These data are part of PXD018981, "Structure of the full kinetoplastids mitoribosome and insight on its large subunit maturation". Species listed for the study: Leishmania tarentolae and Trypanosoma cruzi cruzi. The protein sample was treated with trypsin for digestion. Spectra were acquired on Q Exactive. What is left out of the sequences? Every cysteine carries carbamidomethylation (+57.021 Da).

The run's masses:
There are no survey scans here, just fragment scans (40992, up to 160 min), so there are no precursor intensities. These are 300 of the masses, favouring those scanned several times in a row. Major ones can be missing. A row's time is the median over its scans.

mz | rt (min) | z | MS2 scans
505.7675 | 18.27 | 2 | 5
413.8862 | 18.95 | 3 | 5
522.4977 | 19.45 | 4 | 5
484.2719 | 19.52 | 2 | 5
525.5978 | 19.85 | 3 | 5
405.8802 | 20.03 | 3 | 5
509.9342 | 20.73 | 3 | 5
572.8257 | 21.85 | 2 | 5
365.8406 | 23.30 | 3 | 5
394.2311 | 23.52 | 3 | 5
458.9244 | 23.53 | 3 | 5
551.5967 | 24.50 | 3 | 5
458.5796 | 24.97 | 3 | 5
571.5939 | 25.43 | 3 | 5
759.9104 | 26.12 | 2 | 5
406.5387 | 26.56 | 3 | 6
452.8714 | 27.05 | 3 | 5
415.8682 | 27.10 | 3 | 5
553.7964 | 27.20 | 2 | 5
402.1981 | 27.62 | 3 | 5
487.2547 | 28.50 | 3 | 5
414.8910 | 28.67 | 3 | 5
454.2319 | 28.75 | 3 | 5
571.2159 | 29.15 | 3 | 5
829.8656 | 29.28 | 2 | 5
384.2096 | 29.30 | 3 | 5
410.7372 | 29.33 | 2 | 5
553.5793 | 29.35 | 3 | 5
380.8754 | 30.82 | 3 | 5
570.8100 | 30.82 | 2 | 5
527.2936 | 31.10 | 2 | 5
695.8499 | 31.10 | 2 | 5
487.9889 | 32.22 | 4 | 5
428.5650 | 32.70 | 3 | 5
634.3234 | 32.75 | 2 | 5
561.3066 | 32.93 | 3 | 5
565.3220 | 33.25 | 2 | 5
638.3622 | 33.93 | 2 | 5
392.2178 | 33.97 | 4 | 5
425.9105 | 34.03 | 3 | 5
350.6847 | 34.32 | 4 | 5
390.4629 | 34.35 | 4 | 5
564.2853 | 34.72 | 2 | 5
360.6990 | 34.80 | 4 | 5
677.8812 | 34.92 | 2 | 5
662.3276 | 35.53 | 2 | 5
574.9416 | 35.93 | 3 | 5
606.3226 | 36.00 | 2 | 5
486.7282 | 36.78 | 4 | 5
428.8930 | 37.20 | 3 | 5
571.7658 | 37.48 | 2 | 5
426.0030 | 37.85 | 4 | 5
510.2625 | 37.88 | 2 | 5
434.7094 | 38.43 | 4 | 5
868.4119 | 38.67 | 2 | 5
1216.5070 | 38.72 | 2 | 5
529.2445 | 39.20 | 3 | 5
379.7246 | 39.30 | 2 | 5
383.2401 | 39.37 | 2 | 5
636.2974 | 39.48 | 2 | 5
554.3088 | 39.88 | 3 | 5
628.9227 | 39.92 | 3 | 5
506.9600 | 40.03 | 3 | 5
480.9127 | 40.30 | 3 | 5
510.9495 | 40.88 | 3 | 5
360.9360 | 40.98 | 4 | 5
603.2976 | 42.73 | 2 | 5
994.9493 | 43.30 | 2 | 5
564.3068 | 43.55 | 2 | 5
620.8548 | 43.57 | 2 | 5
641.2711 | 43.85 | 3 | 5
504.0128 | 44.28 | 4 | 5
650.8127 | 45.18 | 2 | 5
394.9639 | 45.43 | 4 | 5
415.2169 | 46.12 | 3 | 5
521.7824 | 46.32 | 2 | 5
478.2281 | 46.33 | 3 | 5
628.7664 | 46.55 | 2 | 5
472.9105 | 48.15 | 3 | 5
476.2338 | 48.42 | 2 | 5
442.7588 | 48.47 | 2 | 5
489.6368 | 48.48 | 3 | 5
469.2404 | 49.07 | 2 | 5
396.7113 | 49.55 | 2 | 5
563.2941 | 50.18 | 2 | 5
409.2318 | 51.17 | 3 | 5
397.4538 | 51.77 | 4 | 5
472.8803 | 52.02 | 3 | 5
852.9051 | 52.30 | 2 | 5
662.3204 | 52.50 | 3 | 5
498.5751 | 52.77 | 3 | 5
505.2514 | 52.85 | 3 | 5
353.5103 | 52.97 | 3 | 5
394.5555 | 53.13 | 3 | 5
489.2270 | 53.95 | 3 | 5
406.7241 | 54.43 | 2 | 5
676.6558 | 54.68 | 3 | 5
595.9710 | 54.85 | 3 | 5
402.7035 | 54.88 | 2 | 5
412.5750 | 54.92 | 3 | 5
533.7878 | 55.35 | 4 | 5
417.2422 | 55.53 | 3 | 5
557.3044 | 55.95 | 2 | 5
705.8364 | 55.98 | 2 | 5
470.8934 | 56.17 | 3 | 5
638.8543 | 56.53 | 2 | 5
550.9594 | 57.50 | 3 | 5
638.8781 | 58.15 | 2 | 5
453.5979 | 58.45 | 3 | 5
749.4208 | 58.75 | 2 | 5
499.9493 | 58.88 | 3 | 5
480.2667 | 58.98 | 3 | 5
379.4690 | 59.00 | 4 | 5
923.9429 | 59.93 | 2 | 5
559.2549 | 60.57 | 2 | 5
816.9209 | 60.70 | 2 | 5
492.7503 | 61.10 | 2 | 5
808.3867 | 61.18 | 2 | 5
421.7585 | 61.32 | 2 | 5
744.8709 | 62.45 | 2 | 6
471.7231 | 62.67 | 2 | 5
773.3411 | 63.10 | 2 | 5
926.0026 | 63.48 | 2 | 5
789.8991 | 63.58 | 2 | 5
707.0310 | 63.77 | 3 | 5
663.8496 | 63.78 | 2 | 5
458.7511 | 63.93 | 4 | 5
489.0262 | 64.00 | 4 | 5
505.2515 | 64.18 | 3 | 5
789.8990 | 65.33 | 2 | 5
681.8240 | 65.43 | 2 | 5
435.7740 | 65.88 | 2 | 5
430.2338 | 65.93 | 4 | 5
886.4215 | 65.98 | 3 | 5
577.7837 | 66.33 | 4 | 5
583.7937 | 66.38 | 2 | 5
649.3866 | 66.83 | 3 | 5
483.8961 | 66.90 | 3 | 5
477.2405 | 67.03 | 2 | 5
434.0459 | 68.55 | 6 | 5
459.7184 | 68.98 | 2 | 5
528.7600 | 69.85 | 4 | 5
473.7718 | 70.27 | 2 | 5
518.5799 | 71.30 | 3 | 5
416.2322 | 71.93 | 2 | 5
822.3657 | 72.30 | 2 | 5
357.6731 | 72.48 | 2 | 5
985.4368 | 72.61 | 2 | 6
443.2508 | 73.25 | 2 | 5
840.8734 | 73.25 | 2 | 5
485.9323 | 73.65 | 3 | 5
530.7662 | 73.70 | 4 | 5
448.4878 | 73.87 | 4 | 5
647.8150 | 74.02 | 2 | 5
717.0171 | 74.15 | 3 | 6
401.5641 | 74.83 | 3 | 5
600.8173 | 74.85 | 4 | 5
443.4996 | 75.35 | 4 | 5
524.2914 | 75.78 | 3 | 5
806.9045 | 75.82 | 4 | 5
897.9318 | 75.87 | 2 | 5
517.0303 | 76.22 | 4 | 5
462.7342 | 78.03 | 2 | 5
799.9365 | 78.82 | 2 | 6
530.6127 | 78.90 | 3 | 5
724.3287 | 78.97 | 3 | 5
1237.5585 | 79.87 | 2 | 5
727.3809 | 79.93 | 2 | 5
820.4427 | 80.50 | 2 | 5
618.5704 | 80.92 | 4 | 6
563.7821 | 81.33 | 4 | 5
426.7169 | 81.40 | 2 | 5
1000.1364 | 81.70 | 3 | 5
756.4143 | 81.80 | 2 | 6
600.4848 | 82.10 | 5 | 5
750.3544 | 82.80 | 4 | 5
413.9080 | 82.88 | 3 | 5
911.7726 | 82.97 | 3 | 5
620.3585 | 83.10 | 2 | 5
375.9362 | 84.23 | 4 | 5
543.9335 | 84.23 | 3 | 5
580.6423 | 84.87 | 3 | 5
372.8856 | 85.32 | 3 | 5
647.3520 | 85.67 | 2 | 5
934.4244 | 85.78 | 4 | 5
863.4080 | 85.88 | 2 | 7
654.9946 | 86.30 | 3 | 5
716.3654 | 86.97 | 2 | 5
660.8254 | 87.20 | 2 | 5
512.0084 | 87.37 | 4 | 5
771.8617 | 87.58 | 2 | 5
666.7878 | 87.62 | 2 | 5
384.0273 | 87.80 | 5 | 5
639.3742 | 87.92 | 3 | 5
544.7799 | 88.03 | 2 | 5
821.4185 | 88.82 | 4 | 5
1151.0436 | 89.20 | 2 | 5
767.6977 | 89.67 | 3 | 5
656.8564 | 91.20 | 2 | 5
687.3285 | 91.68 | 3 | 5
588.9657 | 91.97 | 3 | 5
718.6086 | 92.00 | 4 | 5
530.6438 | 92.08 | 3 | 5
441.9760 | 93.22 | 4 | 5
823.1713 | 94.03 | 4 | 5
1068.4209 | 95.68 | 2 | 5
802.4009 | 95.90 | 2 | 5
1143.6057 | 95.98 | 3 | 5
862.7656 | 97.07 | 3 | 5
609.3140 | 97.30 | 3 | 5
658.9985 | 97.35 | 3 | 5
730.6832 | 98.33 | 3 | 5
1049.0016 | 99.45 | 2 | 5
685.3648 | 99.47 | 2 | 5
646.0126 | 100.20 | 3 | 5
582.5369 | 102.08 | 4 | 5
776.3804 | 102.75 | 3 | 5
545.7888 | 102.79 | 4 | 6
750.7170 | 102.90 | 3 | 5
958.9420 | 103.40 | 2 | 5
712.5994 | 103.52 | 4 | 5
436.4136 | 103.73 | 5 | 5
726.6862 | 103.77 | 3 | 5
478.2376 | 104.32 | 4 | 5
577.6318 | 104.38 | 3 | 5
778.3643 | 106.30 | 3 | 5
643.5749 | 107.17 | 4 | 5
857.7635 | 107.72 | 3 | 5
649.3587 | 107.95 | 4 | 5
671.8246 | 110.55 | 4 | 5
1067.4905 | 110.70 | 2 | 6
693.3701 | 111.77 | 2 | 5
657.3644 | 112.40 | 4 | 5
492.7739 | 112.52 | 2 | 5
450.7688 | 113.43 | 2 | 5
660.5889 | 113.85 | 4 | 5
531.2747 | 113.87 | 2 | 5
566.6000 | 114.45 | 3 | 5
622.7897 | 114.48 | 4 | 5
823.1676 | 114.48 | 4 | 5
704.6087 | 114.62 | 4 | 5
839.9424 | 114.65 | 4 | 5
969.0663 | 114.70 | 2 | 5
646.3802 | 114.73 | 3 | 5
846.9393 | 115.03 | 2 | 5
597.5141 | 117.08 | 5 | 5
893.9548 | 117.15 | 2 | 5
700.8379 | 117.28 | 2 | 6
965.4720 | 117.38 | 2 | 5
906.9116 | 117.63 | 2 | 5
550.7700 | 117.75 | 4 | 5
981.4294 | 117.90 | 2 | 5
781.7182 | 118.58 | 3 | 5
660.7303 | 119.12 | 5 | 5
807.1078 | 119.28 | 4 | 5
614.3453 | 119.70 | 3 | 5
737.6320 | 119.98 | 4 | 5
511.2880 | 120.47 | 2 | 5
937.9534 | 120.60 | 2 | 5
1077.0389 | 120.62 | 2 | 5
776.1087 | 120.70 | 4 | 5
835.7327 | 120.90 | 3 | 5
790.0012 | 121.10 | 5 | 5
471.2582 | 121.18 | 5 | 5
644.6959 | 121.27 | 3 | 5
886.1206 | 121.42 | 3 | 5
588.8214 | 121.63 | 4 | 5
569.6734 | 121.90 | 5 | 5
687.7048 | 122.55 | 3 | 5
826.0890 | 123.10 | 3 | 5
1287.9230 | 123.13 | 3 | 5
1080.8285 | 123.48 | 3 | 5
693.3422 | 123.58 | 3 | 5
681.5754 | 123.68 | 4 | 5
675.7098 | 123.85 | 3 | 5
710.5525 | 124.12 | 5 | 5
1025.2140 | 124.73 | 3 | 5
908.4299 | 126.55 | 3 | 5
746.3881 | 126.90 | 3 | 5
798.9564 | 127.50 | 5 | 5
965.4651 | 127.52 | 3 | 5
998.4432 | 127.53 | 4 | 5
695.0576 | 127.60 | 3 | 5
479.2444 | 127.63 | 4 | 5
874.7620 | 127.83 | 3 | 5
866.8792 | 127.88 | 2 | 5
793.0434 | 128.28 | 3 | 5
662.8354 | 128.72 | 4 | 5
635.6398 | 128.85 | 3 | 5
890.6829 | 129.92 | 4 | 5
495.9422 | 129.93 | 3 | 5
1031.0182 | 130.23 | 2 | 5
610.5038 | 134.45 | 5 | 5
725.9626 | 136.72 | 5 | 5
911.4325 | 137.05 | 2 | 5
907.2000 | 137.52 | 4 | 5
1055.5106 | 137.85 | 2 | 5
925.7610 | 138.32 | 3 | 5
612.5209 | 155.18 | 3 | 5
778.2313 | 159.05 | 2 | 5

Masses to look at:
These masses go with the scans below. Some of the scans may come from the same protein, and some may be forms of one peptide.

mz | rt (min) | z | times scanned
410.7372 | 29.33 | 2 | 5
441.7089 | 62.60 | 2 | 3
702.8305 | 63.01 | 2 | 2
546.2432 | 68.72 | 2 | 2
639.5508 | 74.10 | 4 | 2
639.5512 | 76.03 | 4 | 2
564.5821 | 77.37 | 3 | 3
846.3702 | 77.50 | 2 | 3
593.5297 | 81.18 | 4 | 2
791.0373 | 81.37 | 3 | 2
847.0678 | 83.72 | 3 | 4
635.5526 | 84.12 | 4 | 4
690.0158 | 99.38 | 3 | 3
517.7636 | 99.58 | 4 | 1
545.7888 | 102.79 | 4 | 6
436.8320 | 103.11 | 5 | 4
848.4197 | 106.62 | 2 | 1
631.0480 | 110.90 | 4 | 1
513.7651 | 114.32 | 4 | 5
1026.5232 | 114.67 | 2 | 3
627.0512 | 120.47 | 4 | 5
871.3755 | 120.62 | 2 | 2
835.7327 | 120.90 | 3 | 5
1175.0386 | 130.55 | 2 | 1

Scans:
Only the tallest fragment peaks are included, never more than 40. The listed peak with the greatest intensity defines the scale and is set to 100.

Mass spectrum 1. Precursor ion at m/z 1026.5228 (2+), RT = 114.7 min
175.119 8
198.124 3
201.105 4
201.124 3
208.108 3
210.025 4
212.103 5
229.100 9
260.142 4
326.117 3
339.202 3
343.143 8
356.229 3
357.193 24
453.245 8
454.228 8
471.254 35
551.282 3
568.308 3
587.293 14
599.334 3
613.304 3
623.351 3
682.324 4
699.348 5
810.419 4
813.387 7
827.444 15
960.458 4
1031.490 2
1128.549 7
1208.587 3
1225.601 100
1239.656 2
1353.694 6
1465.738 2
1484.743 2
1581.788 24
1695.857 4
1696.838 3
First choice: DLKNPMKPPAFPEPWER
Chance of being right: 0.99
Source protein: Uncharacterized protein (LtaPh_2409100, A0A640KI98)
Fragment ions: y_1 at 175.119, PM-CO internal at 201.105, a_2 at 201.124, NP internal at 212.103, PM internal at 229.100, MK internal at 260.142, b_3-H2O at 339.202, NPM internal at 343.143, LKN internal at 356.229, PMK internal at 357.193, b_4-H2O at 453.245, b_4-NH3 at 454.228, b_4 at 471.254, b_5-NH3 at 551.282, b_5 at 568.308, y_4 at 587.293, y_10++ at 613.304, b_6-NH3 at 682.324, b_6 at 699.348, b_7-NH3 at 810.419, y_6 at 813.387, b_7 at 827.444, y_7 at 960.458, y_8 at 1031.490, y_9 at 1128.549, y_10 at 1225.601, b_11 at 1239.656, y_11 at 1353.694, b_13 at 1465.738, y_12 at 1484.743, y_13 at 1581.788

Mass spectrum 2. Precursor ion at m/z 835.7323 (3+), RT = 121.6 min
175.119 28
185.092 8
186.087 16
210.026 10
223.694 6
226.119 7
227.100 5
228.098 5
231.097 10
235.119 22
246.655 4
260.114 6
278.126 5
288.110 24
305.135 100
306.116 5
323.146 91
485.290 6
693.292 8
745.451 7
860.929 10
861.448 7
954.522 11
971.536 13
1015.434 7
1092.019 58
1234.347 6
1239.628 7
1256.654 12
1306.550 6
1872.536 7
First choice: GQHPSYDMVYAGPMPEIFPGRR
Chance of being right: 0.90
Source protein: Uncharacterized protein (LtaPh_2409100, A0A640KI98)
Fragment ions: y_1 at 175.119, PS internal at 185.092, b_2 at 186.087, AGP internal at 226.119, PE internal at 227.100, HP internal at 235.119, b_3-H2O at 305.135, b_3-NH3 at 306.116, b_3 at 323.146, y_4 at 485.290, b_13-H2O++ at 693.292, y_6 at 745.451, y_15++ at 860.929, y_8-NH3 at 954.522, y_8 at 971.536, b_9 at 1015.434, y_19++ at 1092.019, y_11-NH3 at 1239.628, y_11 at 1256.654, b_12 at 1306.550

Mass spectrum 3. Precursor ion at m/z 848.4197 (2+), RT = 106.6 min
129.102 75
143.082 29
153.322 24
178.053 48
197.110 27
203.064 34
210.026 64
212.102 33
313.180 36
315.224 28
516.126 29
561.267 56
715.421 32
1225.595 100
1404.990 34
First choice: NPMKPPAFPEPWER
Chance of being right: 0.60
Source protein: Uncharacterized protein (LtaPh_2409100, A0A640KI98), if the peptide is right
Fragment ions: b_2 at 212.102, y_10 at 1225.595

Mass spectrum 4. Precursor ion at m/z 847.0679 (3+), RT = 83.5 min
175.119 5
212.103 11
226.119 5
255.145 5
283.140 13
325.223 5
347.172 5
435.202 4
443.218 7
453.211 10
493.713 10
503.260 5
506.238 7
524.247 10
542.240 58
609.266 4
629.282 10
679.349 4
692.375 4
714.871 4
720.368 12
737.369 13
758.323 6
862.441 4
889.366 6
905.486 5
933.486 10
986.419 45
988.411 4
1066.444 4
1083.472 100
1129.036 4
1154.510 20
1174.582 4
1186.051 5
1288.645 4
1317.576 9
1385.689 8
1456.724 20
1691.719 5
First choice: APGGPGSPVKGPGYYAPPMEGEHMR
Chance of being right: 0.99
Source protein: Uncharacterized protein (LtaPh_2409100, A0A640KI98)
Fragment ions: y_1 at 175.119, PGG internal at 212.103, b_3 at 226.119, a_4 at 255.145, b_4 at 283.140, PVK internal at 325.223, y_3 at 443.218, PGGPGS internal at 453.211, y_8++ at 493.713, b_7-H2O at 506.238, b_7 at 524.247, y_9++ at 542.240, y_5 at 629.282, a_9 at 692.375, b_9 at 720.368, y_6 at 758.323, y_7 at 889.366, b_11 at 905.486, y_8 at 986.419, y_9-NH3 at 1066.444, y_9 at 1083.472, y_21++ at 1129.036, y_10 at 1154.510, y_23++ at 1186.051, y_11 at 1317.576, b_15 at 1385.689, b_16 at 1456.724, y_15 at 1691.719

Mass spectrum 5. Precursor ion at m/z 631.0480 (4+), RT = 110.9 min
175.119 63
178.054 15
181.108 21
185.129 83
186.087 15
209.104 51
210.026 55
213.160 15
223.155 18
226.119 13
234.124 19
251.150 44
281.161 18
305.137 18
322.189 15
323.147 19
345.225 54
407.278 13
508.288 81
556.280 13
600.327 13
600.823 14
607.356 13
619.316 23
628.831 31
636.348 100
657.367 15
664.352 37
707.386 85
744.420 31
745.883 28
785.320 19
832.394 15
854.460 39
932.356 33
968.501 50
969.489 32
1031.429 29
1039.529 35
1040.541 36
Against scan 2, the neutral mass is about 15.99 Da heavier. The peaks in common include scan 2's b_2, b_3 and y_1. Shifted by that mass: that scan's b_9 to 1031.429.
First choice: GQHPSYDM[+15.9949]VYAGPMPEIFPGRR
Chance of being right: 0.90
Source protein: Uncharacterized protein (LtaPh_2409100, A0A640KI98)
Fragment ions: y_1 at 175.119, b_2 at 186.087, AGP internal at 226.119, b_3-H2O at 305.137, b_3 at 323.147, y_10++ at 600.327, y_10++ isotope at 600.823, y_11++ at 628.831, y_12++ at 664.352, y_13++ at 745.883, b_7 at 785.320, b_8 at 932.356, b_9 at 1031.429
Probably co-isolated: ALLHATHLYHDAHANFAQYGLR [z=4] - b_2 at 185.129, y_3 at 345.225, y_4 at 508.288, b_6 at 607.356, y_5 at 636.348, y_6 at 707.386, b_7 at 744.420, y_8 at 968.501, y_9 at 1039.529

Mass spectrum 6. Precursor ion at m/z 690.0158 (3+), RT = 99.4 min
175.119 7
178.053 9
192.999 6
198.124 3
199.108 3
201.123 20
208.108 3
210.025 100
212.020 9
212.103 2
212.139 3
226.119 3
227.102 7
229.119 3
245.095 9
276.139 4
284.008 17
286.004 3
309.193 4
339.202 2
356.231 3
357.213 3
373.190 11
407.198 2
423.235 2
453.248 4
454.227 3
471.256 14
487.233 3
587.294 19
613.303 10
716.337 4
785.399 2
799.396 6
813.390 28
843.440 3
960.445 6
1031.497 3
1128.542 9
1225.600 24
Compared with scan 1, the neutral mass is about 15.99 Da heavier. Shared peaks include scan 1's b_4, y_1, y_4, y_6, y_8, y_9, y_10 and y_10++. Shifted by that mass: scan 1's b_7 to 843.440.
First choice: DLKNPM[+15.9949]KPPAFPEPWER
Chance of being right: 0.99
Source protein: Uncharacterized protein (LtaPh_2409100, A0A640KI98)
Fragment ions: y_1 at 175.119, PE-CO internal at 199.108, a_2 at 201.123, NP internal at 212.103, PE internal at 227.102, b_2 at 229.119, PM[+15.9949] internal at 245.095, M[+15.9949]K internal at 276.139, b_3-H2O at 339.202, LKN internal at 356.231, b_3 at 357.213, PM[+15.9949]K internal at 373.190, y_6++ at 407.198, b_4-H2O at 453.248, b_4-NH3 at 454.227, b_4 at 471.256, KNPM[+15.9949] internal at 487.233, y_4 at 587.294, y_10++ at 613.303, y_5 at 716.337, y_13++ at 799.396, y_6 at 813.390, b_7 at 843.440, y_8 at 1031.497, y_9 at 1128.542, y_10 at 1225.600

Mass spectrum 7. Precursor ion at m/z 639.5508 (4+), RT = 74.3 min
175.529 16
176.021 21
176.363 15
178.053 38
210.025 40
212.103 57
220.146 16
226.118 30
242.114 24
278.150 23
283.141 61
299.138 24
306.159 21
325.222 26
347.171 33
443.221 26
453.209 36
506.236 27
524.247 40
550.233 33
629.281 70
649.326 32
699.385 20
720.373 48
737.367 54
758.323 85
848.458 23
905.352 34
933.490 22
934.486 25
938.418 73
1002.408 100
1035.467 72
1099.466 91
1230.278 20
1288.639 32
Against scan 4, this peptide measures about 15.99 Da heavier. Recurring here: scan 4's b_3, b_4, b_7, b_9, y_3, y_5 and y_6. Shifted by that mass, divided by the ion's charge: that scan's y_7 to 905.352, y_8 to 1002.408, y_9 to 1099.466, y_9++ to 550.233.
First choice: APGGPGSPVKGPGYYAPPM[+15.9949]EGEHMR
Chance of being right: 0.98
Source protein: Uncharacterized protein (LtaPh_2409100, A0A640KI98)
Fragment ions: PGG internal at 212.103, b_3 at 226.118, PGS internal at 242.114, b_4 at 283.141, y_2 at 306.159, PVK internal at 325.222, y_3 at 443.221, PGGPGS internal at 453.209, b_7-H2O at 506.236, b_7 at 524.247, y_9++ at 550.233, y_5 at 629.281, b_9 at 720.373, y_6 at 758.323, b_10 at 848.458, y_7 at 905.352, y_8-CH4SO at 938.418, y_8 at 1002.408, y_9-CH4SO at 1035.467, y_9 at 1099.466

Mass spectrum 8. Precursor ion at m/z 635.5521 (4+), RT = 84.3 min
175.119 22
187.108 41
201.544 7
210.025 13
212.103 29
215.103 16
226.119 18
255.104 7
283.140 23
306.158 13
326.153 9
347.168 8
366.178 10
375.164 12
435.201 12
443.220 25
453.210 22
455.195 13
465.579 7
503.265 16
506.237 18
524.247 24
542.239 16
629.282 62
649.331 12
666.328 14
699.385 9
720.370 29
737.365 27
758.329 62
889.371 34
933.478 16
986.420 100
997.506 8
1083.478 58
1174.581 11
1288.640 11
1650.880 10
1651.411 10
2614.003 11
The same neutral mass as scan 4, at another charge. Shared peaks include scan 4's y_1, y_3, y_5, y_6, y_7, y_8, y_9 and y_9++.
First choice: APGGPGSPVKGPGYYAPPMEGEHMR
Chance of being right: 0.99
Source protein: Uncharacterized protein (LtaPh_2409100, A0A640KI98)
Fragment ions: y_1 at 175.119, PGG internal at 212.103, b_3 at 226.119, b_4 at 283.140, y_2 at 306.158, PPM internal at 326.153, PGGPG internal at 366.178, GPGY internal at 375.164, y_3 at 443.220, PGGPGS internal at 453.210, GYYA internal at 455.195, b_7-H2O at 506.237, b_7 at 524.247, y_9++ at 542.239, y_5 at 629.282, b_9 at 720.370, y_6 at 758.329, y_7 at 889.371, y_8 at 986.420, y_9 at 1083.478

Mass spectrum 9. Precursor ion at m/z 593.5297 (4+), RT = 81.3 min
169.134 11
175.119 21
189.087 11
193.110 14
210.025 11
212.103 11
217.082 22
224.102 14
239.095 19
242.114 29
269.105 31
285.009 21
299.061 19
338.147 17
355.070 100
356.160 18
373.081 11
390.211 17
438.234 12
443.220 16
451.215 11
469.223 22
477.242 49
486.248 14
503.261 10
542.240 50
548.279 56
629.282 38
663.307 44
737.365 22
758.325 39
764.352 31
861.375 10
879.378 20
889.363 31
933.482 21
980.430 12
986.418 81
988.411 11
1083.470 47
Relative to scan 8, the neutral mass is about 168.09 Da lighter. Shared peaks include scan 8's y_1, y_3, y_5, y_6, y_7, y_8, y_9 and y_9++. Shifted by that mass: that scan's b_7 to 356.160 (b_5 here).
First choice: GGPGSPVKGPGYYAPPMEGEHMR
Chance of being right: 0.90
Source protein: Uncharacterized protein (LtaPh_2409100, A0A640KI98)
Fragment ions: y_1 at 175.119, b_3 at 212.103, PGS-H2O internal at 224.102, PGS internal at 242.114, b_5-H2O at 338.147, b_5 at 356.160, PGSPV internal at 438.234, y_3 at 443.220, y_9++ at 542.240, y_5 at 629.282, y_6 at 758.325, y_7 at 889.363, y_8 at 986.418, y_9 at 1083.470

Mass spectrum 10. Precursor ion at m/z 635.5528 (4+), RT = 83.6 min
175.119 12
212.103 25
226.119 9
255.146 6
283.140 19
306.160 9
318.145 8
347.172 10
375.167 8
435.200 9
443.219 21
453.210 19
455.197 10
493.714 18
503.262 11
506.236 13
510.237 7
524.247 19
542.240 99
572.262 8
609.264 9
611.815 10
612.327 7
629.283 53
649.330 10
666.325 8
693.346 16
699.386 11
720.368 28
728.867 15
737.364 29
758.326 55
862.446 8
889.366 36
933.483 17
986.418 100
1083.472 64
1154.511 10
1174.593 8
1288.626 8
Same neutral mass as scan 4, in a different charge state and at about the same time. Shared peaks include scan 4's y_5, y_6, y_7, y_8, y_8++, y_9, y_9++ and y_10.
First choice: APGGPGSPVKGPGYYAPPMEGEHMR
Chance of being right: 0.98
Source protein: Uncharacterized protein (LtaPh_2409100, A0A640KI98)
Fragment ions: y_1 at 175.119, PGG internal at 212.103, b_3 at 226.119, a_4 at 255.146, b_4 at 283.140, y_2 at 306.160, PGY internal at 318.145, GPGY internal at 375.167, y_3 at 443.219, PGGPGS internal at 453.210, PPME internal at 455.197, y_8++ at 493.714, b_7-H2O at 506.236, b_7 at 524.247, y_9++ at 542.240, y_4 at 572.262, b_14++ at 611.815, y_5 at 629.283, b_15++ at 693.346, b_9 at 720.368, b_16++ at 728.867, y_6 at 758.326, y_7 at 889.366, y_8 at 986.418, y_9 at 1083.472, y_10 at 1154.511

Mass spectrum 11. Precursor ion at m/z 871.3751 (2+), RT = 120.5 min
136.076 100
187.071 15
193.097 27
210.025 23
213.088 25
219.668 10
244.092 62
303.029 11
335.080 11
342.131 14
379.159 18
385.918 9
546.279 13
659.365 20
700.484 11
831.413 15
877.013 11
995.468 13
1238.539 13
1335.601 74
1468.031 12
First choice: DAGYPDEYGDIGQWR
Chance of being right: 0.99
Source protein: Uncharacterized protein (LtaPh_2409100, A0A640KI98)
Fragment ions: immonium Y at 136.076, b_2 at 187.071, PD internal at 213.088, b_3 at 244.092, PDE internal at 342.131, y_4 at 546.279, y_5 at 659.365, y_7 at 831.413, y_10 at 1238.539, y_11 at 1335.601

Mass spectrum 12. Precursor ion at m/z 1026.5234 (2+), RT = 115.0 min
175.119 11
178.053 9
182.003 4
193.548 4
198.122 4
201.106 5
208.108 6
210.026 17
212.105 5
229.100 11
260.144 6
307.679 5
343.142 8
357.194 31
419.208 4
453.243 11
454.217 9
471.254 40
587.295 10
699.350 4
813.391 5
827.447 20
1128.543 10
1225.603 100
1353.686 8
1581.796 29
The same precursor as scan 1 and at about the same time. Recurring here: scan 1's b_7, y_1, y_4, y_6, y_9, y_10, y_11 and y_13.
First choice: DLKNPMKPPAFPEPWER
Chance of being right: 0.90
Source protein: Uncharacterized protein (LtaPh_2409100, A0A640KI98)
Fragment ions: y_1 at 175.119, PM-CO internal at 201.106, NP internal at 212.105, PM internal at 229.100, MK internal at 260.144, NPM internal at 343.142, PMK internal at 357.194, b_4-H2O at 453.243, b_4 at 471.254, y_4 at 587.295, b_6 at 699.350, y_6 at 813.391, b_7 at 827.447, y_9 at 1128.543, y_10 at 1225.603, y_11 at 1353.686, y_13 at 1581.796

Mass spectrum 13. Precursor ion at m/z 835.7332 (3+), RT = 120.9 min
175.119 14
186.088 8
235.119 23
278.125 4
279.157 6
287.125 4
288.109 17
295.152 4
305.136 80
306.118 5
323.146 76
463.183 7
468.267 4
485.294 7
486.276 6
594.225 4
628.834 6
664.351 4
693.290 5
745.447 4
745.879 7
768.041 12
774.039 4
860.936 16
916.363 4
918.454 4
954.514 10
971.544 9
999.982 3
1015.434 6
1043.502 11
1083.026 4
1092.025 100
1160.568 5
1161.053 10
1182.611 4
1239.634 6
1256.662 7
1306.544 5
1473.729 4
Same precursor as scan 2. The peaks in common include scan 2's b_12, y_1, y_4, y_6, y_8, y_11, y_15++ and y_19++.
First choice: GQHPSYDMVYAGPMPEIFPGRR
Chance of being right: 0.99
Source protein: Uncharacterized protein (LtaPh_2409100, A0A640KI98)
Fragment ions: y_1 at 175.119, b_2 at 186.088, HP internal at 235.119, a_3 at 295.152, b_3-H2O at 305.136, b_3-NH3 at 306.118, b_3 at 323.146, PSYD internal at 463.183, y_4-NH3 at 468.267, y_4 at 485.294, y_8++ at 486.276, PSYDM internal at 594.225, y_11++ at 628.834, y_12++ at 664.351, PSYDMV internal at 693.290, y_6 at 745.447, y_13++ at 745.879, y_20+++ at 774.039, y_15++ at 860.936, b_8 at 916.363, y_16++ at 918.454, y_8-NH3 at 954.514, y_8 at 971.544, y_17++ at 999.982, b_9 at 1015.434, y_18++ at 1043.502, y_19-H2O++ at 1083.026, y_19++ at 1092.025, y_20++ at 1160.568, y_10-NH3 at 1182.611, y_11-NH3 at 1239.634, y_11 at 1256.662, b_12 at 1306.544, y_13-NH3 at 1473.729

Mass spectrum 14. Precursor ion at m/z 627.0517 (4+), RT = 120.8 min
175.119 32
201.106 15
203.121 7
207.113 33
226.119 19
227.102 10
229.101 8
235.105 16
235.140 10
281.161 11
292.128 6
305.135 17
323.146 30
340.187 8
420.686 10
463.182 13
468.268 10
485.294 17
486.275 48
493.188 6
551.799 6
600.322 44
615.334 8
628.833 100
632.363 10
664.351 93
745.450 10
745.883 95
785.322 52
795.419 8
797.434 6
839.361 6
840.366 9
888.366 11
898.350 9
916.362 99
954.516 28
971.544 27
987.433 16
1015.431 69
The same neutral mass as scan 13, in a different charge state and at about the same time. Shared peaks include that scan's y_1, y_4, y_6, y_8, y_8++, y_11++, y_12++ and y_13++.
First choice: GQHPSYDMVYAGPMPEIFPGRR
Chance of being right: 0.99
Source protein: Uncharacterized protein (LtaPh_2409100, A0A640KI98)
Fragment ions: y_1 at 175.119, PM-CO internal at 201.106, AGP internal at 226.119, PE internal at 227.102, PM internal at 229.101, YAG internal at 292.128, b_3-H2O at 305.135, b_3 at 323.146, PEI internal at 340.187, PSYD internal at 463.182, y_4-NH3 at 468.268, y_4 at 485.294, y_8++ at 486.275, y_9++ at 551.799, y_10++ at 600.322, y_5-NH3 at 615.334, y_11++ at 628.833, y_5 at 632.363, y_12++ at 664.351, y_6 at 745.450, y_13++ at 745.883, b_7 at 785.322, y_14++ at 795.419, a_8 at 888.366, b_8-H2O at 898.350, b_8 at 916.362, y_8-NH3 at 954.516, y_8 at 971.544, a_9 at 987.433, b_9 at 1015.431

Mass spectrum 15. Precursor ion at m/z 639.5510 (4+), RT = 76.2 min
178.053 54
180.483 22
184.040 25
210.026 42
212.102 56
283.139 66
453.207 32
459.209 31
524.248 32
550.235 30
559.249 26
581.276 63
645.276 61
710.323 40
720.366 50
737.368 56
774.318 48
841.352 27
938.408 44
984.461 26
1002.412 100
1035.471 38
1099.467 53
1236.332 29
Same precursor as scan 7, but 2 min later. A modification may sit on another residue here, which would move the fragments between the two sites. Recurring here: scan 7's b_4, b_7, b_9, y_8, y_9 and y_9++.
First choice: APGGPGSPVKGPGYYAPPMEGEHM[+15.9949]R
Chance of being right: 0.90
Source protein: Uncharacterized protein (LtaPh_2409100, A0A640KI98)
Fragment ions: PGG internal at 212.102, b_4 at 283.139, PGGPGS internal at 453.207, y_3 at 459.209, b_7 at 524.248, y_9++ at 550.235, y_5-CH4SO at 581.276, y_5 at 645.276, y_6-CH4SO at 710.323, b_9 at 720.366, y_6 at 774.318, y_8-CH4SO at 938.408, b_21++ at 984.461, y_8 at 1002.412, y_9-CH4SO at 1035.471, y_9 at 1099.467

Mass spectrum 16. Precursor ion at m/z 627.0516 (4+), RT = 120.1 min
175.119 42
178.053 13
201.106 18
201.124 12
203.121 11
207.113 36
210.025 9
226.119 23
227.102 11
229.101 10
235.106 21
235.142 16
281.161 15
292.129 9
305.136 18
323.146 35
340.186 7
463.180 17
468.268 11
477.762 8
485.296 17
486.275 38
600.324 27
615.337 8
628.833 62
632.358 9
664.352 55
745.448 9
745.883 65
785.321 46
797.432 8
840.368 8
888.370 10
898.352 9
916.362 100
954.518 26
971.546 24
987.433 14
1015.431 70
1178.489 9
Same precursor as scan 14. Shared peaks include scan 14's y_5, y_6, y_8, y_8++, y_10++, y_11++, y_12++ and y_13++.
First choice: GQHPSYDMVYAGPMPEIFPGRR
Chance of being right: 0.99
Source protein: Uncharacterized protein (LtaPh_2409100, A0A640KI98)
Fragment ions: y_1 at 175.119, PM-CO internal at 201.106, YA-CO internal at 207.113, AGP internal at 226.119, PE internal at 227.102, PM internal at 229.101, YA internal at 235.106, YAG internal at 292.129, b_3-H2O at 305.136, b_3 at 323.146, PEI internal at 340.186, PSYD internal at 463.180, y_4-NH3 at 468.268, y_8-NH3++ at 477.762, y_4 at 485.296, y_8++ at 486.275, y_10++ at 600.324, y_5-NH3 at 615.337, y_11++ at 628.833, y_5 at 632.358, y_12++ at 664.352, y_6 at 745.448, y_13++ at 745.883, b_7 at 785.321, a_8 at 888.370, b_8-H2O at 898.352, b_8 at 916.362, y_8-NH3 at 954.518, y_8 at 971.546, a_9 at 987.433, b_9 at 1015.431, b_10 at 1178.489

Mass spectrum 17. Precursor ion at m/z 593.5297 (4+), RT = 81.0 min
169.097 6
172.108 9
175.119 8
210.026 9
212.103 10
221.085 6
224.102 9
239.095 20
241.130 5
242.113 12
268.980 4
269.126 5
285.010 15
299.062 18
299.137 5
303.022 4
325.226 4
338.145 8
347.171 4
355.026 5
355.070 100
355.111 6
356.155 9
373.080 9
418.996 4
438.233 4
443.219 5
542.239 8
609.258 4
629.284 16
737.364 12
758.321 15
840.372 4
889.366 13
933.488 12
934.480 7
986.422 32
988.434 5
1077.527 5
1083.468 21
The same precursor as scan 9 and at about the same time. Shared peaks include that scan's y_1, y_3, y_5, y_6, y_7, y_8, y_9 and y_9++.
First choice: GGPGSPVKGPGYYAPPMEGEHMR
Chance of being right: 0.90
Source protein: Uncharacterized protein (LtaPh_2409100, A0A640KI98)
Fragment ions: y_1 at 175.119, b_3 at 212.103, PGS-H2O internal at 224.102, a_4 at 241.130, PGS internal at 242.113, b_4 at 269.126, GPGS internal at 299.137, PVK internal at 325.226, b_5-H2O at 338.145, b_5 at 356.155, PGSPV internal at 438.233, y_3 at 443.219, y_9++ at 542.239, y_5 at 629.284, y_6 at 758.321, y_7 at 889.366, y_8 at 986.422, y_9 at 1083.468

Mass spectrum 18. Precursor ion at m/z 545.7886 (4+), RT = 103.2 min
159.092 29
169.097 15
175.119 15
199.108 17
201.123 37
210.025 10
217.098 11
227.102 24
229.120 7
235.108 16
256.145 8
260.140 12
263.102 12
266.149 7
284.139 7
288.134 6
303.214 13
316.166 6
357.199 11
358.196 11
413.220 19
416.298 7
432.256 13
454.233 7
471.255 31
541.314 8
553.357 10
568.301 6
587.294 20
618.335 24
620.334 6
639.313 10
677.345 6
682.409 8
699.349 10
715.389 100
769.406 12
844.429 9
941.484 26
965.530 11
Against scan 12, the neutral mass is about 128.09 Da heavier. Recurring here: that scan's b_4 and b_6. Moved by the same mass: that scan's y_1 to 303.214 (y_2 here), y_4 to 715.389 (y_5 here), y_6 to 941.484 (y_7 here).
First choice: DLKNPMKPPAFPEPWERK
Chance of being right: 0.99
Source protein: Uncharacterized protein (LtaPh_2409100, A0A640KI98)
Fragment ions: immonium W at 159.092, PA internal at 169.097, PE-CO internal at 199.108, a_2 at 201.123, PE internal at 227.102, b_2 at 229.120, PW-CO internal at 256.145, MK internal at 260.140, PPA internal at 266.149, PW internal at 284.139, y_2 at 303.214, PAF internal at 316.166, y_5++ at 358.196, PPAF internal at 413.220, y_3 at 432.256, b_4-NH3 at 454.233, b_4 at 471.255, y_4 at 618.335, b_11++ at 620.334, PPAFPE internal at 639.313, y_11++ at 677.345, b_6 at 699.349, y_5 at 715.389, y_6 at 844.429, y_7 at 941.484

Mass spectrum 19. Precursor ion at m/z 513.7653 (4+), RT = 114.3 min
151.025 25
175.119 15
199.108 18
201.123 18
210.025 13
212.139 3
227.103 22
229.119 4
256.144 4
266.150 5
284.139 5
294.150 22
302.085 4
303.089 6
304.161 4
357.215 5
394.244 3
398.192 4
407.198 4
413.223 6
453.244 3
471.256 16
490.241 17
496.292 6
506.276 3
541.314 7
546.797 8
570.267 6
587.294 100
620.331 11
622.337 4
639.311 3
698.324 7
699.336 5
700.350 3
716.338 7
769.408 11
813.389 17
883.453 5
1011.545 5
The same neutral mass as scan 12, at another charge. The peaks in common include scan 12's b_4, y_1, y_4 and y_6.
First choice: DLKNPMKPPAFPEPWER
Chance of being right: 0.99
Source protein: Uncharacterized protein (LtaPh_2409100, A0A640KI98)
Fragment ions: y_1 at 175.119, PE-CO internal at 199.108, a_2 at 201.123, PE internal at 227.103, b_2 at 229.119, PW-CO internal at 256.144, PPA internal at 266.150, PW internal at 284.139, y_4++ at 294.150, y_2 at 304.161, b_3 at 357.215, KPPA internal at 394.244, y_6-H2O++ at 398.192, y_6++ at 407.198, b_4-H2O at 453.244, b_4 at 471.256, y_3 at 490.241, b_10++ at 546.797, y_4-NH3 at 570.267, y_4 at 587.294, b_11++ at 620.331, PMKPPA internal at 622.337, PPAFPE internal at 639.311, y_5-H2O at 698.324, y_5 at 716.338, y_6 at 813.389

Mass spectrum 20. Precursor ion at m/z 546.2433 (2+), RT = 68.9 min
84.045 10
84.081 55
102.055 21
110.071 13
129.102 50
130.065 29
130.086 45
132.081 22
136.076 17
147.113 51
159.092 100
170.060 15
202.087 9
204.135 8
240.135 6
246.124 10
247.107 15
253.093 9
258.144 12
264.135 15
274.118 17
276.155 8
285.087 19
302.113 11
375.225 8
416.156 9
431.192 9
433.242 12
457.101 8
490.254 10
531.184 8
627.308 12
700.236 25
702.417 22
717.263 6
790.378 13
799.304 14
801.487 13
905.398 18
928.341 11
First choice: WDYHDVEK
Chance of being right: 0.99
Source protein: Uncharacterized protein (LtaPh_2409100, A0A640KI98)
Fragment ions: immonium E-H2O at 84.045, immonium K-NH3 at 84.081, immonium E at 102.055, immonium H at 110.071, y_1-H2O at 129.102, y_1-NH3 at 130.086, immonium Y at 136.076, y_1 at 147.113, immonium W at 159.092, HD internal at 253.093, y_2-H2O at 258.144, a_2 at 274.118, y_2 at 276.155, b_2 at 302.113, y_3 at 375.225, DYH internal at 416.156, y_4 at 490.254, DYHD internal at 531.184, y_5 at 627.308, b_5 at 717.263, y_6 at 790.378, y_7 at 905.398

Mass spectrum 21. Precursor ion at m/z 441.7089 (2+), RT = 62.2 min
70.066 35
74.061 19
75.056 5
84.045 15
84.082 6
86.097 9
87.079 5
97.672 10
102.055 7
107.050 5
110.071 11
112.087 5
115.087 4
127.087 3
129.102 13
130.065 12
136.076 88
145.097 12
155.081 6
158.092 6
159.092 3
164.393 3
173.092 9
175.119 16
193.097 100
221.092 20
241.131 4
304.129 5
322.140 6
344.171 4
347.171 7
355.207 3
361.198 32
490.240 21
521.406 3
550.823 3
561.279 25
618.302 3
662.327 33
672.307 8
First choice: GYTAEWR
Chance of being right: 0.99
Source protein: Uncharacterized protein (LtaPh_2409100, A0A640KI98)
Fragment ions: immonium T at 74.061, immonium E-H2O at 84.045, immonium E at 102.055, immonium R-NH3 at 112.087, immonium Y at 136.076, TA-CO internal at 145.097, TA-H2O internal at 155.081, y_1-NH3 at 158.092, immonium W at 159.092, TA internal at 173.092, y_1 at 175.119, a_2 at 193.097, b_2 at 221.092, b_3-H2O at 304.129, b_3 at 322.140, y_2-NH3 at 344.171, y_2 at 361.198, y_3 at 490.240, y_4 at 561.279, y_5 at 662.327

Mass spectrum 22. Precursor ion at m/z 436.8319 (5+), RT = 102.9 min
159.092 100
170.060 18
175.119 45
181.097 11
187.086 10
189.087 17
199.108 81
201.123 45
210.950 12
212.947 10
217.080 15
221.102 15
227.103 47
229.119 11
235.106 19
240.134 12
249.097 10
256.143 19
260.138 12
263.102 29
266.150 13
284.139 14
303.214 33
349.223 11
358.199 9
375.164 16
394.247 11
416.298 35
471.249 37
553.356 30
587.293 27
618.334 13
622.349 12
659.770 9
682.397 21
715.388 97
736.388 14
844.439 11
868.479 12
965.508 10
Same neutral mass as scan 18, at another charge and at about the same time. The peaks in common include that scan's b_2, b_4, y_2, y_4, y_5, y_5++ and y_6.
First choice: DLKNPMKPPAFPEPWERK
Chance of being right: 0.90
Source protein: Uncharacterized protein (LtaPh_2409100, A0A640KI98)
Fragment ions: immonium W at 159.092, a_2 at 201.123, b_2 at 229.119, PPA internal at 266.150, y_2 at 303.214, y_5++ at 358.199, KPPA internal at 394.247, b_4 at 471.249, y_4 at 618.334, y_5 at 715.388, y_6 at 844.439

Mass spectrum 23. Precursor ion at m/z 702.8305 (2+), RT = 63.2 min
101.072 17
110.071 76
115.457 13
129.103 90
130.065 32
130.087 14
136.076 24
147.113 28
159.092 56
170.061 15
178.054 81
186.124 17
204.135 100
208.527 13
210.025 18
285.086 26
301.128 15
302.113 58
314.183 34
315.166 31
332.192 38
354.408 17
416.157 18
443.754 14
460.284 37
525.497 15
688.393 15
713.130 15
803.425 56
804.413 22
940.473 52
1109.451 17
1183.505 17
Compared with scan 20, the neutral mass is about 313.17 Da heavier. Recurring here: that scan's b_2 and y_1. Shifted by that mass: that scan's y_3 to 688.393 (y_6 here), y_4 to 803.425 (y_7 here), y_5 to 940.473 (y_8 here).
First choice: WDYHDVEKQGK
Chance of being right: 0.99
Source protein: Uncharacterized protein (LtaPh_2409100, A0A640KI98)
Fragment ions: immonium Q at 101.072, immonium H at 110.071, y_1-H2O at 129.103, y_1-NH3 at 130.087, immonium Y at 136.076, y_1 at 147.113, immonium W at 159.092, y_2-H2O at 186.124, y_2 at 204.135, YH internal at 301.128, b_2 at 302.113, y_3-H2O at 314.183, y_3-NH3 at 315.166, y_3 at 332.192, DYH internal at 416.157, y_4 at 460.284, y_6 at 688.393, y_7 at 803.425, y_8 at 940.473, b_9-H2O at 1183.505

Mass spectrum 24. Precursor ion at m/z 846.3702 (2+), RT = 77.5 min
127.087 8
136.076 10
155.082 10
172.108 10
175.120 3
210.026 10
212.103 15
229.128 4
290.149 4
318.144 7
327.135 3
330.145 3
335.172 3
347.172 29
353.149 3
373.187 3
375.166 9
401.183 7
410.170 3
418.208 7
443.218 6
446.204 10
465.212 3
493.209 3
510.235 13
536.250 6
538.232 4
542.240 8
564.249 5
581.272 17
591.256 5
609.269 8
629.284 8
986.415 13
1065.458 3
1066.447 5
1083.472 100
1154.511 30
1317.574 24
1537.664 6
Against scan 9, this peptide measures about 679.36 Da lighter. Shared peaks include that scan's y_1, y_3, y_5, y_8, y_9 and y_9++.
First choice: GPGYYAPPMEGEHMR
Chance of being right: 0.99
Source protein: Uncharacterized protein (LtaPh_2409100, A0A640KI98)
Fragment ions: a_2 at 127.087, immonium Y at 136.076, b_2 at 155.082, y_1 at 175.120, b_3 at 212.103, PGY internal at 318.144, YY internal at 327.135, a_4 at 347.172, b_4 at 375.166, y_3 at 443.218, a_5 at 510.235, b_5 at 538.232, y_9++ at 542.240, a_6 at 581.272, b_6-H2O at 591.256, b_6 at 609.269, y_5 at 629.284, y_8 at 986.415, y_9-H2O at 1065.458, y_9-NH3 at 1066.447, y_9 at 1083.472, y_10 at 1154.511, y_11 at 1317.574, y_13 at 1537.664

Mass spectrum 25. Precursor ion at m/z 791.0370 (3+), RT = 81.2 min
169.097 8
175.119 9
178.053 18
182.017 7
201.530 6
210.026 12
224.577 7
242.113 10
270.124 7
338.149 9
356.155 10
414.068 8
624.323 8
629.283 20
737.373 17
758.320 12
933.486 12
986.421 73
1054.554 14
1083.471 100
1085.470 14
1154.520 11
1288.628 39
Same neutral mass as scan 9, in a different charge state and at about the same time. Recurring here: scan 9's b_5, y_1, y_5, y_6, y_8 and y_9.
First choice: GGPGSPVKGPGYYAPPMEGEHMR
Chance of being right: 0.90
Source protein: Uncharacterized protein (LtaPh_2409100, A0A640KI98)
Fragment ions: AP internal at 169.097, y_1 at 175.119, PGS internal at 242.113, b_5-H2O at 338.149, b_5 at 356.155, y_5 at 629.283, y_6 at 758.320, y_8 at 986.421, y_9 at 1083.471, y_10 at 1154.520, b_14 at 1288.628

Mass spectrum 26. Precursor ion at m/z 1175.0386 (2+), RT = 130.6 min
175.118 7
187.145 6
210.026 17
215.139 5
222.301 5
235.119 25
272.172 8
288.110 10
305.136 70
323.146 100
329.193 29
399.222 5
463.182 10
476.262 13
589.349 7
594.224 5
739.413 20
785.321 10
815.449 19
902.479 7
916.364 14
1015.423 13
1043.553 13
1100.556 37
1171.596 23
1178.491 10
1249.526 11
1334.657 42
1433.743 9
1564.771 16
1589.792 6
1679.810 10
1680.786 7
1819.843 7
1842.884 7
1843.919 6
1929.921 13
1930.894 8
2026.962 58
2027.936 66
Against scan 2, the neutral mass is about 156.11 Da lighter. The peaks in common include that scan's b_3, b_9 and y_1. Moved by the same mass: scan 2's y_6 to 589.349 (y_5 here), y_11 to 1100.556 (y_10 here).
First choice: GQHPSYDMVYAGPMPEIFPGR
Chance of being right: 0.99
Source protein: Uncharacterized protein (LtaPh_2409100, A0A640KI98)
Fragment ions: y_1 at 175.118, HP internal at 235.119, b_3-H2O at 305.136, b_3 at 323.146, y_3 at 329.193, PSYD internal at 463.182, y_4 at 476.262, y_5 at 589.349, PSYDM internal at 594.224, b_7 at 785.321, y_7 at 815.449, b_8 at 916.364, b_9 at 1015.423, y_9 at 1043.553, y_10 at 1100.556, y_11 at 1171.596, b_10 at 1178.491, b_11 at 1249.526, y_12 at 1334.657, y_13 at 1433.743, y_14 at 1564.771, y_15 at 1679.810, y_16 at 1842.884, y_17 at 1929.921, y_18 at 2026.962

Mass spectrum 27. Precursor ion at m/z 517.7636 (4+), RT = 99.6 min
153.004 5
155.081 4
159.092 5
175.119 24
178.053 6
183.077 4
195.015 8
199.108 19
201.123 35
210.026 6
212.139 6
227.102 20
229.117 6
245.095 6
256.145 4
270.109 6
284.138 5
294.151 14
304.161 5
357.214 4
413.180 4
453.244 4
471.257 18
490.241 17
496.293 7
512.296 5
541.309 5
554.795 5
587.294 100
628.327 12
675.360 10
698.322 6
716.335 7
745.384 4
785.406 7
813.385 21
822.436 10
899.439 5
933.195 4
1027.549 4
Same neutral mass as scan 6, at another charge and at about the same time. Shared peaks include scan 6's b_2, b_3, b_4, y_1, y_4, y_5 and y_6.
First choice: DLKNPM[+15.9949]KPPAFPEPWER
Chance of being right: 0.99
Source protein: Uncharacterized protein (LtaPh_2409100, A0A640KI98)
Fragment ions: immonium W at 159.092, y_1 at 175.119, PE-CO internal at 199.108, a_2 at 201.123, PE internal at 227.102, b_2 at 229.117, PM[+15.9949] internal at 245.095, PW-CO internal at 256.145, PW internal at 284.138, y_4++ at 294.151, y_2 at 304.161, b_3 at 357.214, EPW internal at 413.180, b_4-H2O at 453.244, b_4 at 471.257, y_3 at 490.241, b_10++ at 554.795, y_4 at 587.294, b_11++ at 628.327, b_6-NH3 at 698.322, y_5 at 716.335, y_6 at 813.385

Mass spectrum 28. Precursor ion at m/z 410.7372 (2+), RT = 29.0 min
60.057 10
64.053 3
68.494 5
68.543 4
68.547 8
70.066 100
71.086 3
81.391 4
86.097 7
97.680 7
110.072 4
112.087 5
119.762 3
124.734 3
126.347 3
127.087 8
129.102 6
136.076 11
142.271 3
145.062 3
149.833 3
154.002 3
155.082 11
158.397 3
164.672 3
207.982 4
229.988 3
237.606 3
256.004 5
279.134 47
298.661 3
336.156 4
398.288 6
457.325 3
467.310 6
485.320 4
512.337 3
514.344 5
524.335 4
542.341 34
First choice: RKISGPY
Chance of being right: 0.90
Source protein: Uncharacterized protein (LtaPh_2409100, A0A640KI98)
Fragment ions: immonium P at 70.066, immonium L/I at 86.097, immonium R-NH3 at 112.087, GP-CO internal at 127.087, immonium Y at 136.076, SG internal at 145.062, GP internal at 155.082, y_2 at 279.134, y_3 at 336.156, b_3 at 398.288, a_4 at 457.325, b_4-H2O at 467.310, b_4 at 485.320, a_5 at 514.344, b_5-H2O at 524.335, b_5 at 542.341

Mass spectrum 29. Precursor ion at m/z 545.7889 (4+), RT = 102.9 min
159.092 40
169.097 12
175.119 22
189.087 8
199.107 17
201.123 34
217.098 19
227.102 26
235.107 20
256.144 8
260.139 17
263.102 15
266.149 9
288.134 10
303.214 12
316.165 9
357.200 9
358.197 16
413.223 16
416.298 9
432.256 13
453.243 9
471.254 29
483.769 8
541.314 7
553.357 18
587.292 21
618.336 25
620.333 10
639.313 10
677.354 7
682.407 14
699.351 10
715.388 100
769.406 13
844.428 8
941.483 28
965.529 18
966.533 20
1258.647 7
The same precursor as scan 18 and at about the same time. Recurring here: scan 18's y_2, y_3, y_4, y_5, y_5++, y_6, y_7 and y_11++.
First choice: DLKNPMKPPAFPEPWERK
Chance of being right: 0.99
Source protein: Uncharacterized protein (LtaPh_2409100, A0A640KI98)
Fragment ions: immonium W at 159.092, PA internal at 169.097, PE-CO internal at 199.107, a_2 at 201.123, PE internal at 227.102, PPA internal at 266.149, y_2 at 303.214, PAF internal at 316.165, y_5++ at 358.197, y_3 at 432.256, b_4-H2O at 453.243, b_4 at 471.254, y_4 at 618.336, b_11++ at 620.333, PPAFPE internal at 639.313, y_11++ at 677.354, b_6 at 699.351, y_5 at 715.388, y_6 at 844.428, y_7 at 941.483

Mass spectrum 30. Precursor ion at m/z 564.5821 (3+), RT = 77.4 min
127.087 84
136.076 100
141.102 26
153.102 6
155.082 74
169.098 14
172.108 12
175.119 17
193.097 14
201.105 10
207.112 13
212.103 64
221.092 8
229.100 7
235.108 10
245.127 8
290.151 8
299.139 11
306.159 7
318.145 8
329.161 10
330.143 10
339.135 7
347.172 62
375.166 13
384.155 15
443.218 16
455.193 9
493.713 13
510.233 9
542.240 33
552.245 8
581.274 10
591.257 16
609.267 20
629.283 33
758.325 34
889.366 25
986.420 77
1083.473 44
Same neutral mass as scan 24, at another charge and at about the same time. The peaks in common include that scan's b_4, b_6, y_1, y_3, y_5, y_8, y_9 and y_9++.
First choice: GPGYYAPPMEGEHMR
Chance of being right: 0.99
Source protein: Uncharacterized protein (LtaPh_2409100, A0A640KI98)
Fragment ions: a_2 at 127.087, immonium Y at 136.076, AP-CO internal at 141.102, b_2 at 155.082, AP internal at 169.098, y_1 at 175.119, GY-CO internal at 193.097, PM-CO internal at 201.105, YA-CO internal at 207.112, b_3 at 212.103, GY internal at 221.092, PM internal at 229.100, YA internal at 235.108, y_2 at 306.159, PGY internal at 318.145, a_4 at 347.172, b_4 at 375.166, GYY internal at 384.155, y_3 at 443.218, GYYA internal at 455.193, y_8++ at 493.713, y_9++ at 542.240, PGYYA internal at 552.245, a_6 at 581.274, b_6-H2O at 591.257, b_6 at 609.267, y_5 at 629.283, y_6 at 758.325, y_7 at 889.366, y_8 at 986.420, y_9 at 1083.473

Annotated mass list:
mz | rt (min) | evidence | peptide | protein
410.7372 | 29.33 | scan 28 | RKISGPY | Uncharacterized protein (A0A640KI98)
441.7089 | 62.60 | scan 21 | GYTAEWR | Uncharacterized protein (A0A640KI98)
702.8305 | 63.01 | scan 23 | WDYHDVEKQGK | Uncharacterized protein (A0A640KI98)
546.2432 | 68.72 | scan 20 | WDYHDVEK | Uncharacterized protein (A0A640KI98)
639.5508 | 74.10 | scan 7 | APGGPGSPVKGPGYYAPPM[+15.9949]EGEHMR | Uncharacterized protein (A0A640KI98)
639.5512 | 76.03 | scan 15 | APGGPGSPVKGPGYYAPPMEGEHM[+15.9949]R | Uncharacterized protein (A0A640KI98)
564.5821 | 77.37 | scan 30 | GPGYYAPPMEGEHMR | Uncharacterized protein (A0A640KI98)
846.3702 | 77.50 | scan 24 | GPGYYAPPMEGEHMR | Uncharacterized protein (A0A640KI98)
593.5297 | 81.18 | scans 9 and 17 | GGPGSPVKGPGYYAPPMEGEHMR | Uncharacterized protein (A0A640KI98)
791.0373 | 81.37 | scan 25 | GGPGSPVKGPGYYAPPMEGEHMR | Uncharacterized protein (A0A640KI98)
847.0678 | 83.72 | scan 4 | APGGPGSPVKGPGYYAPPMEGEHMR | Uncharacterized protein (A0A640KI98)
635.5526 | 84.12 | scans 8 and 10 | APGGPGSPVKGPGYYAPPMEGEHMR | Uncharacterized protein (A0A640KI98)
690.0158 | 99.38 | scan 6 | DLKNPM[+15.9949]KPPAFPEPWER | Uncharacterized protein (A0A640KI98)
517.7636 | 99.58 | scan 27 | DLKNPM[+15.9949]KPPAFPEPWER | Uncharacterized protein (A0A640KI98)
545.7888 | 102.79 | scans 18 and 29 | DLKNPMKPPAFPEPWERK | Uncharacterized protein (A0A640KI98)
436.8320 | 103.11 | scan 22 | DLKNPMKPPAFPEPWERK | Uncharacterized protein (A0A640KI98)
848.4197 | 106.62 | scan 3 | NPMKPPAFPEPWER (uncertain) | Uncharacterized protein (A0A640KI98), if the peptide is right
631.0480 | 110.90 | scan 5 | GQHPSYDM[+15.9949]VYAGPMPEIFPGRR | Uncharacterized protein (A0A640KI98)
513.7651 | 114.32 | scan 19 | DLKNPMKPPAFPEPWER | Uncharacterized protein (A0A640KI98)
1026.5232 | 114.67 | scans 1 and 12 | DLKNPMKPPAFPEPWER | Uncharacterized protein (A0A640KI98)
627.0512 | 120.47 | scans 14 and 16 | GQHPSYDMVYAGPMPEIFPGRR | Uncharacterized protein (A0A640KI98)
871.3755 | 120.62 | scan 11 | DAGYPDEYGDIGQWR | Uncharacterized protein (A0A640KI98)
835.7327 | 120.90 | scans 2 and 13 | GQHPSYDMVYAGPMPEIFPGRR | Uncharacterized protein (A0A640KI98)
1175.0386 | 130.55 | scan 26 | GQHPSYDMVYAGPMPEIFPGR | Uncharacterized protein (A0A640KI98)

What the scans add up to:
- Scans 1, 2, 4, 5, 6, 7, 8, 9, 10, 11, 12, 13, 14, 15, 16, 17, 18, 19, 20, 21, 22, 23, 24, 25, 26, 27, 28, 29 and 30: 12 peptides of Uncharacterized protein (LtaPh_2409100, A0A640KI98). These scans cover residues 694-758, 765-786 and 794-811 of its 811 residues. Scan 3 may belong here too.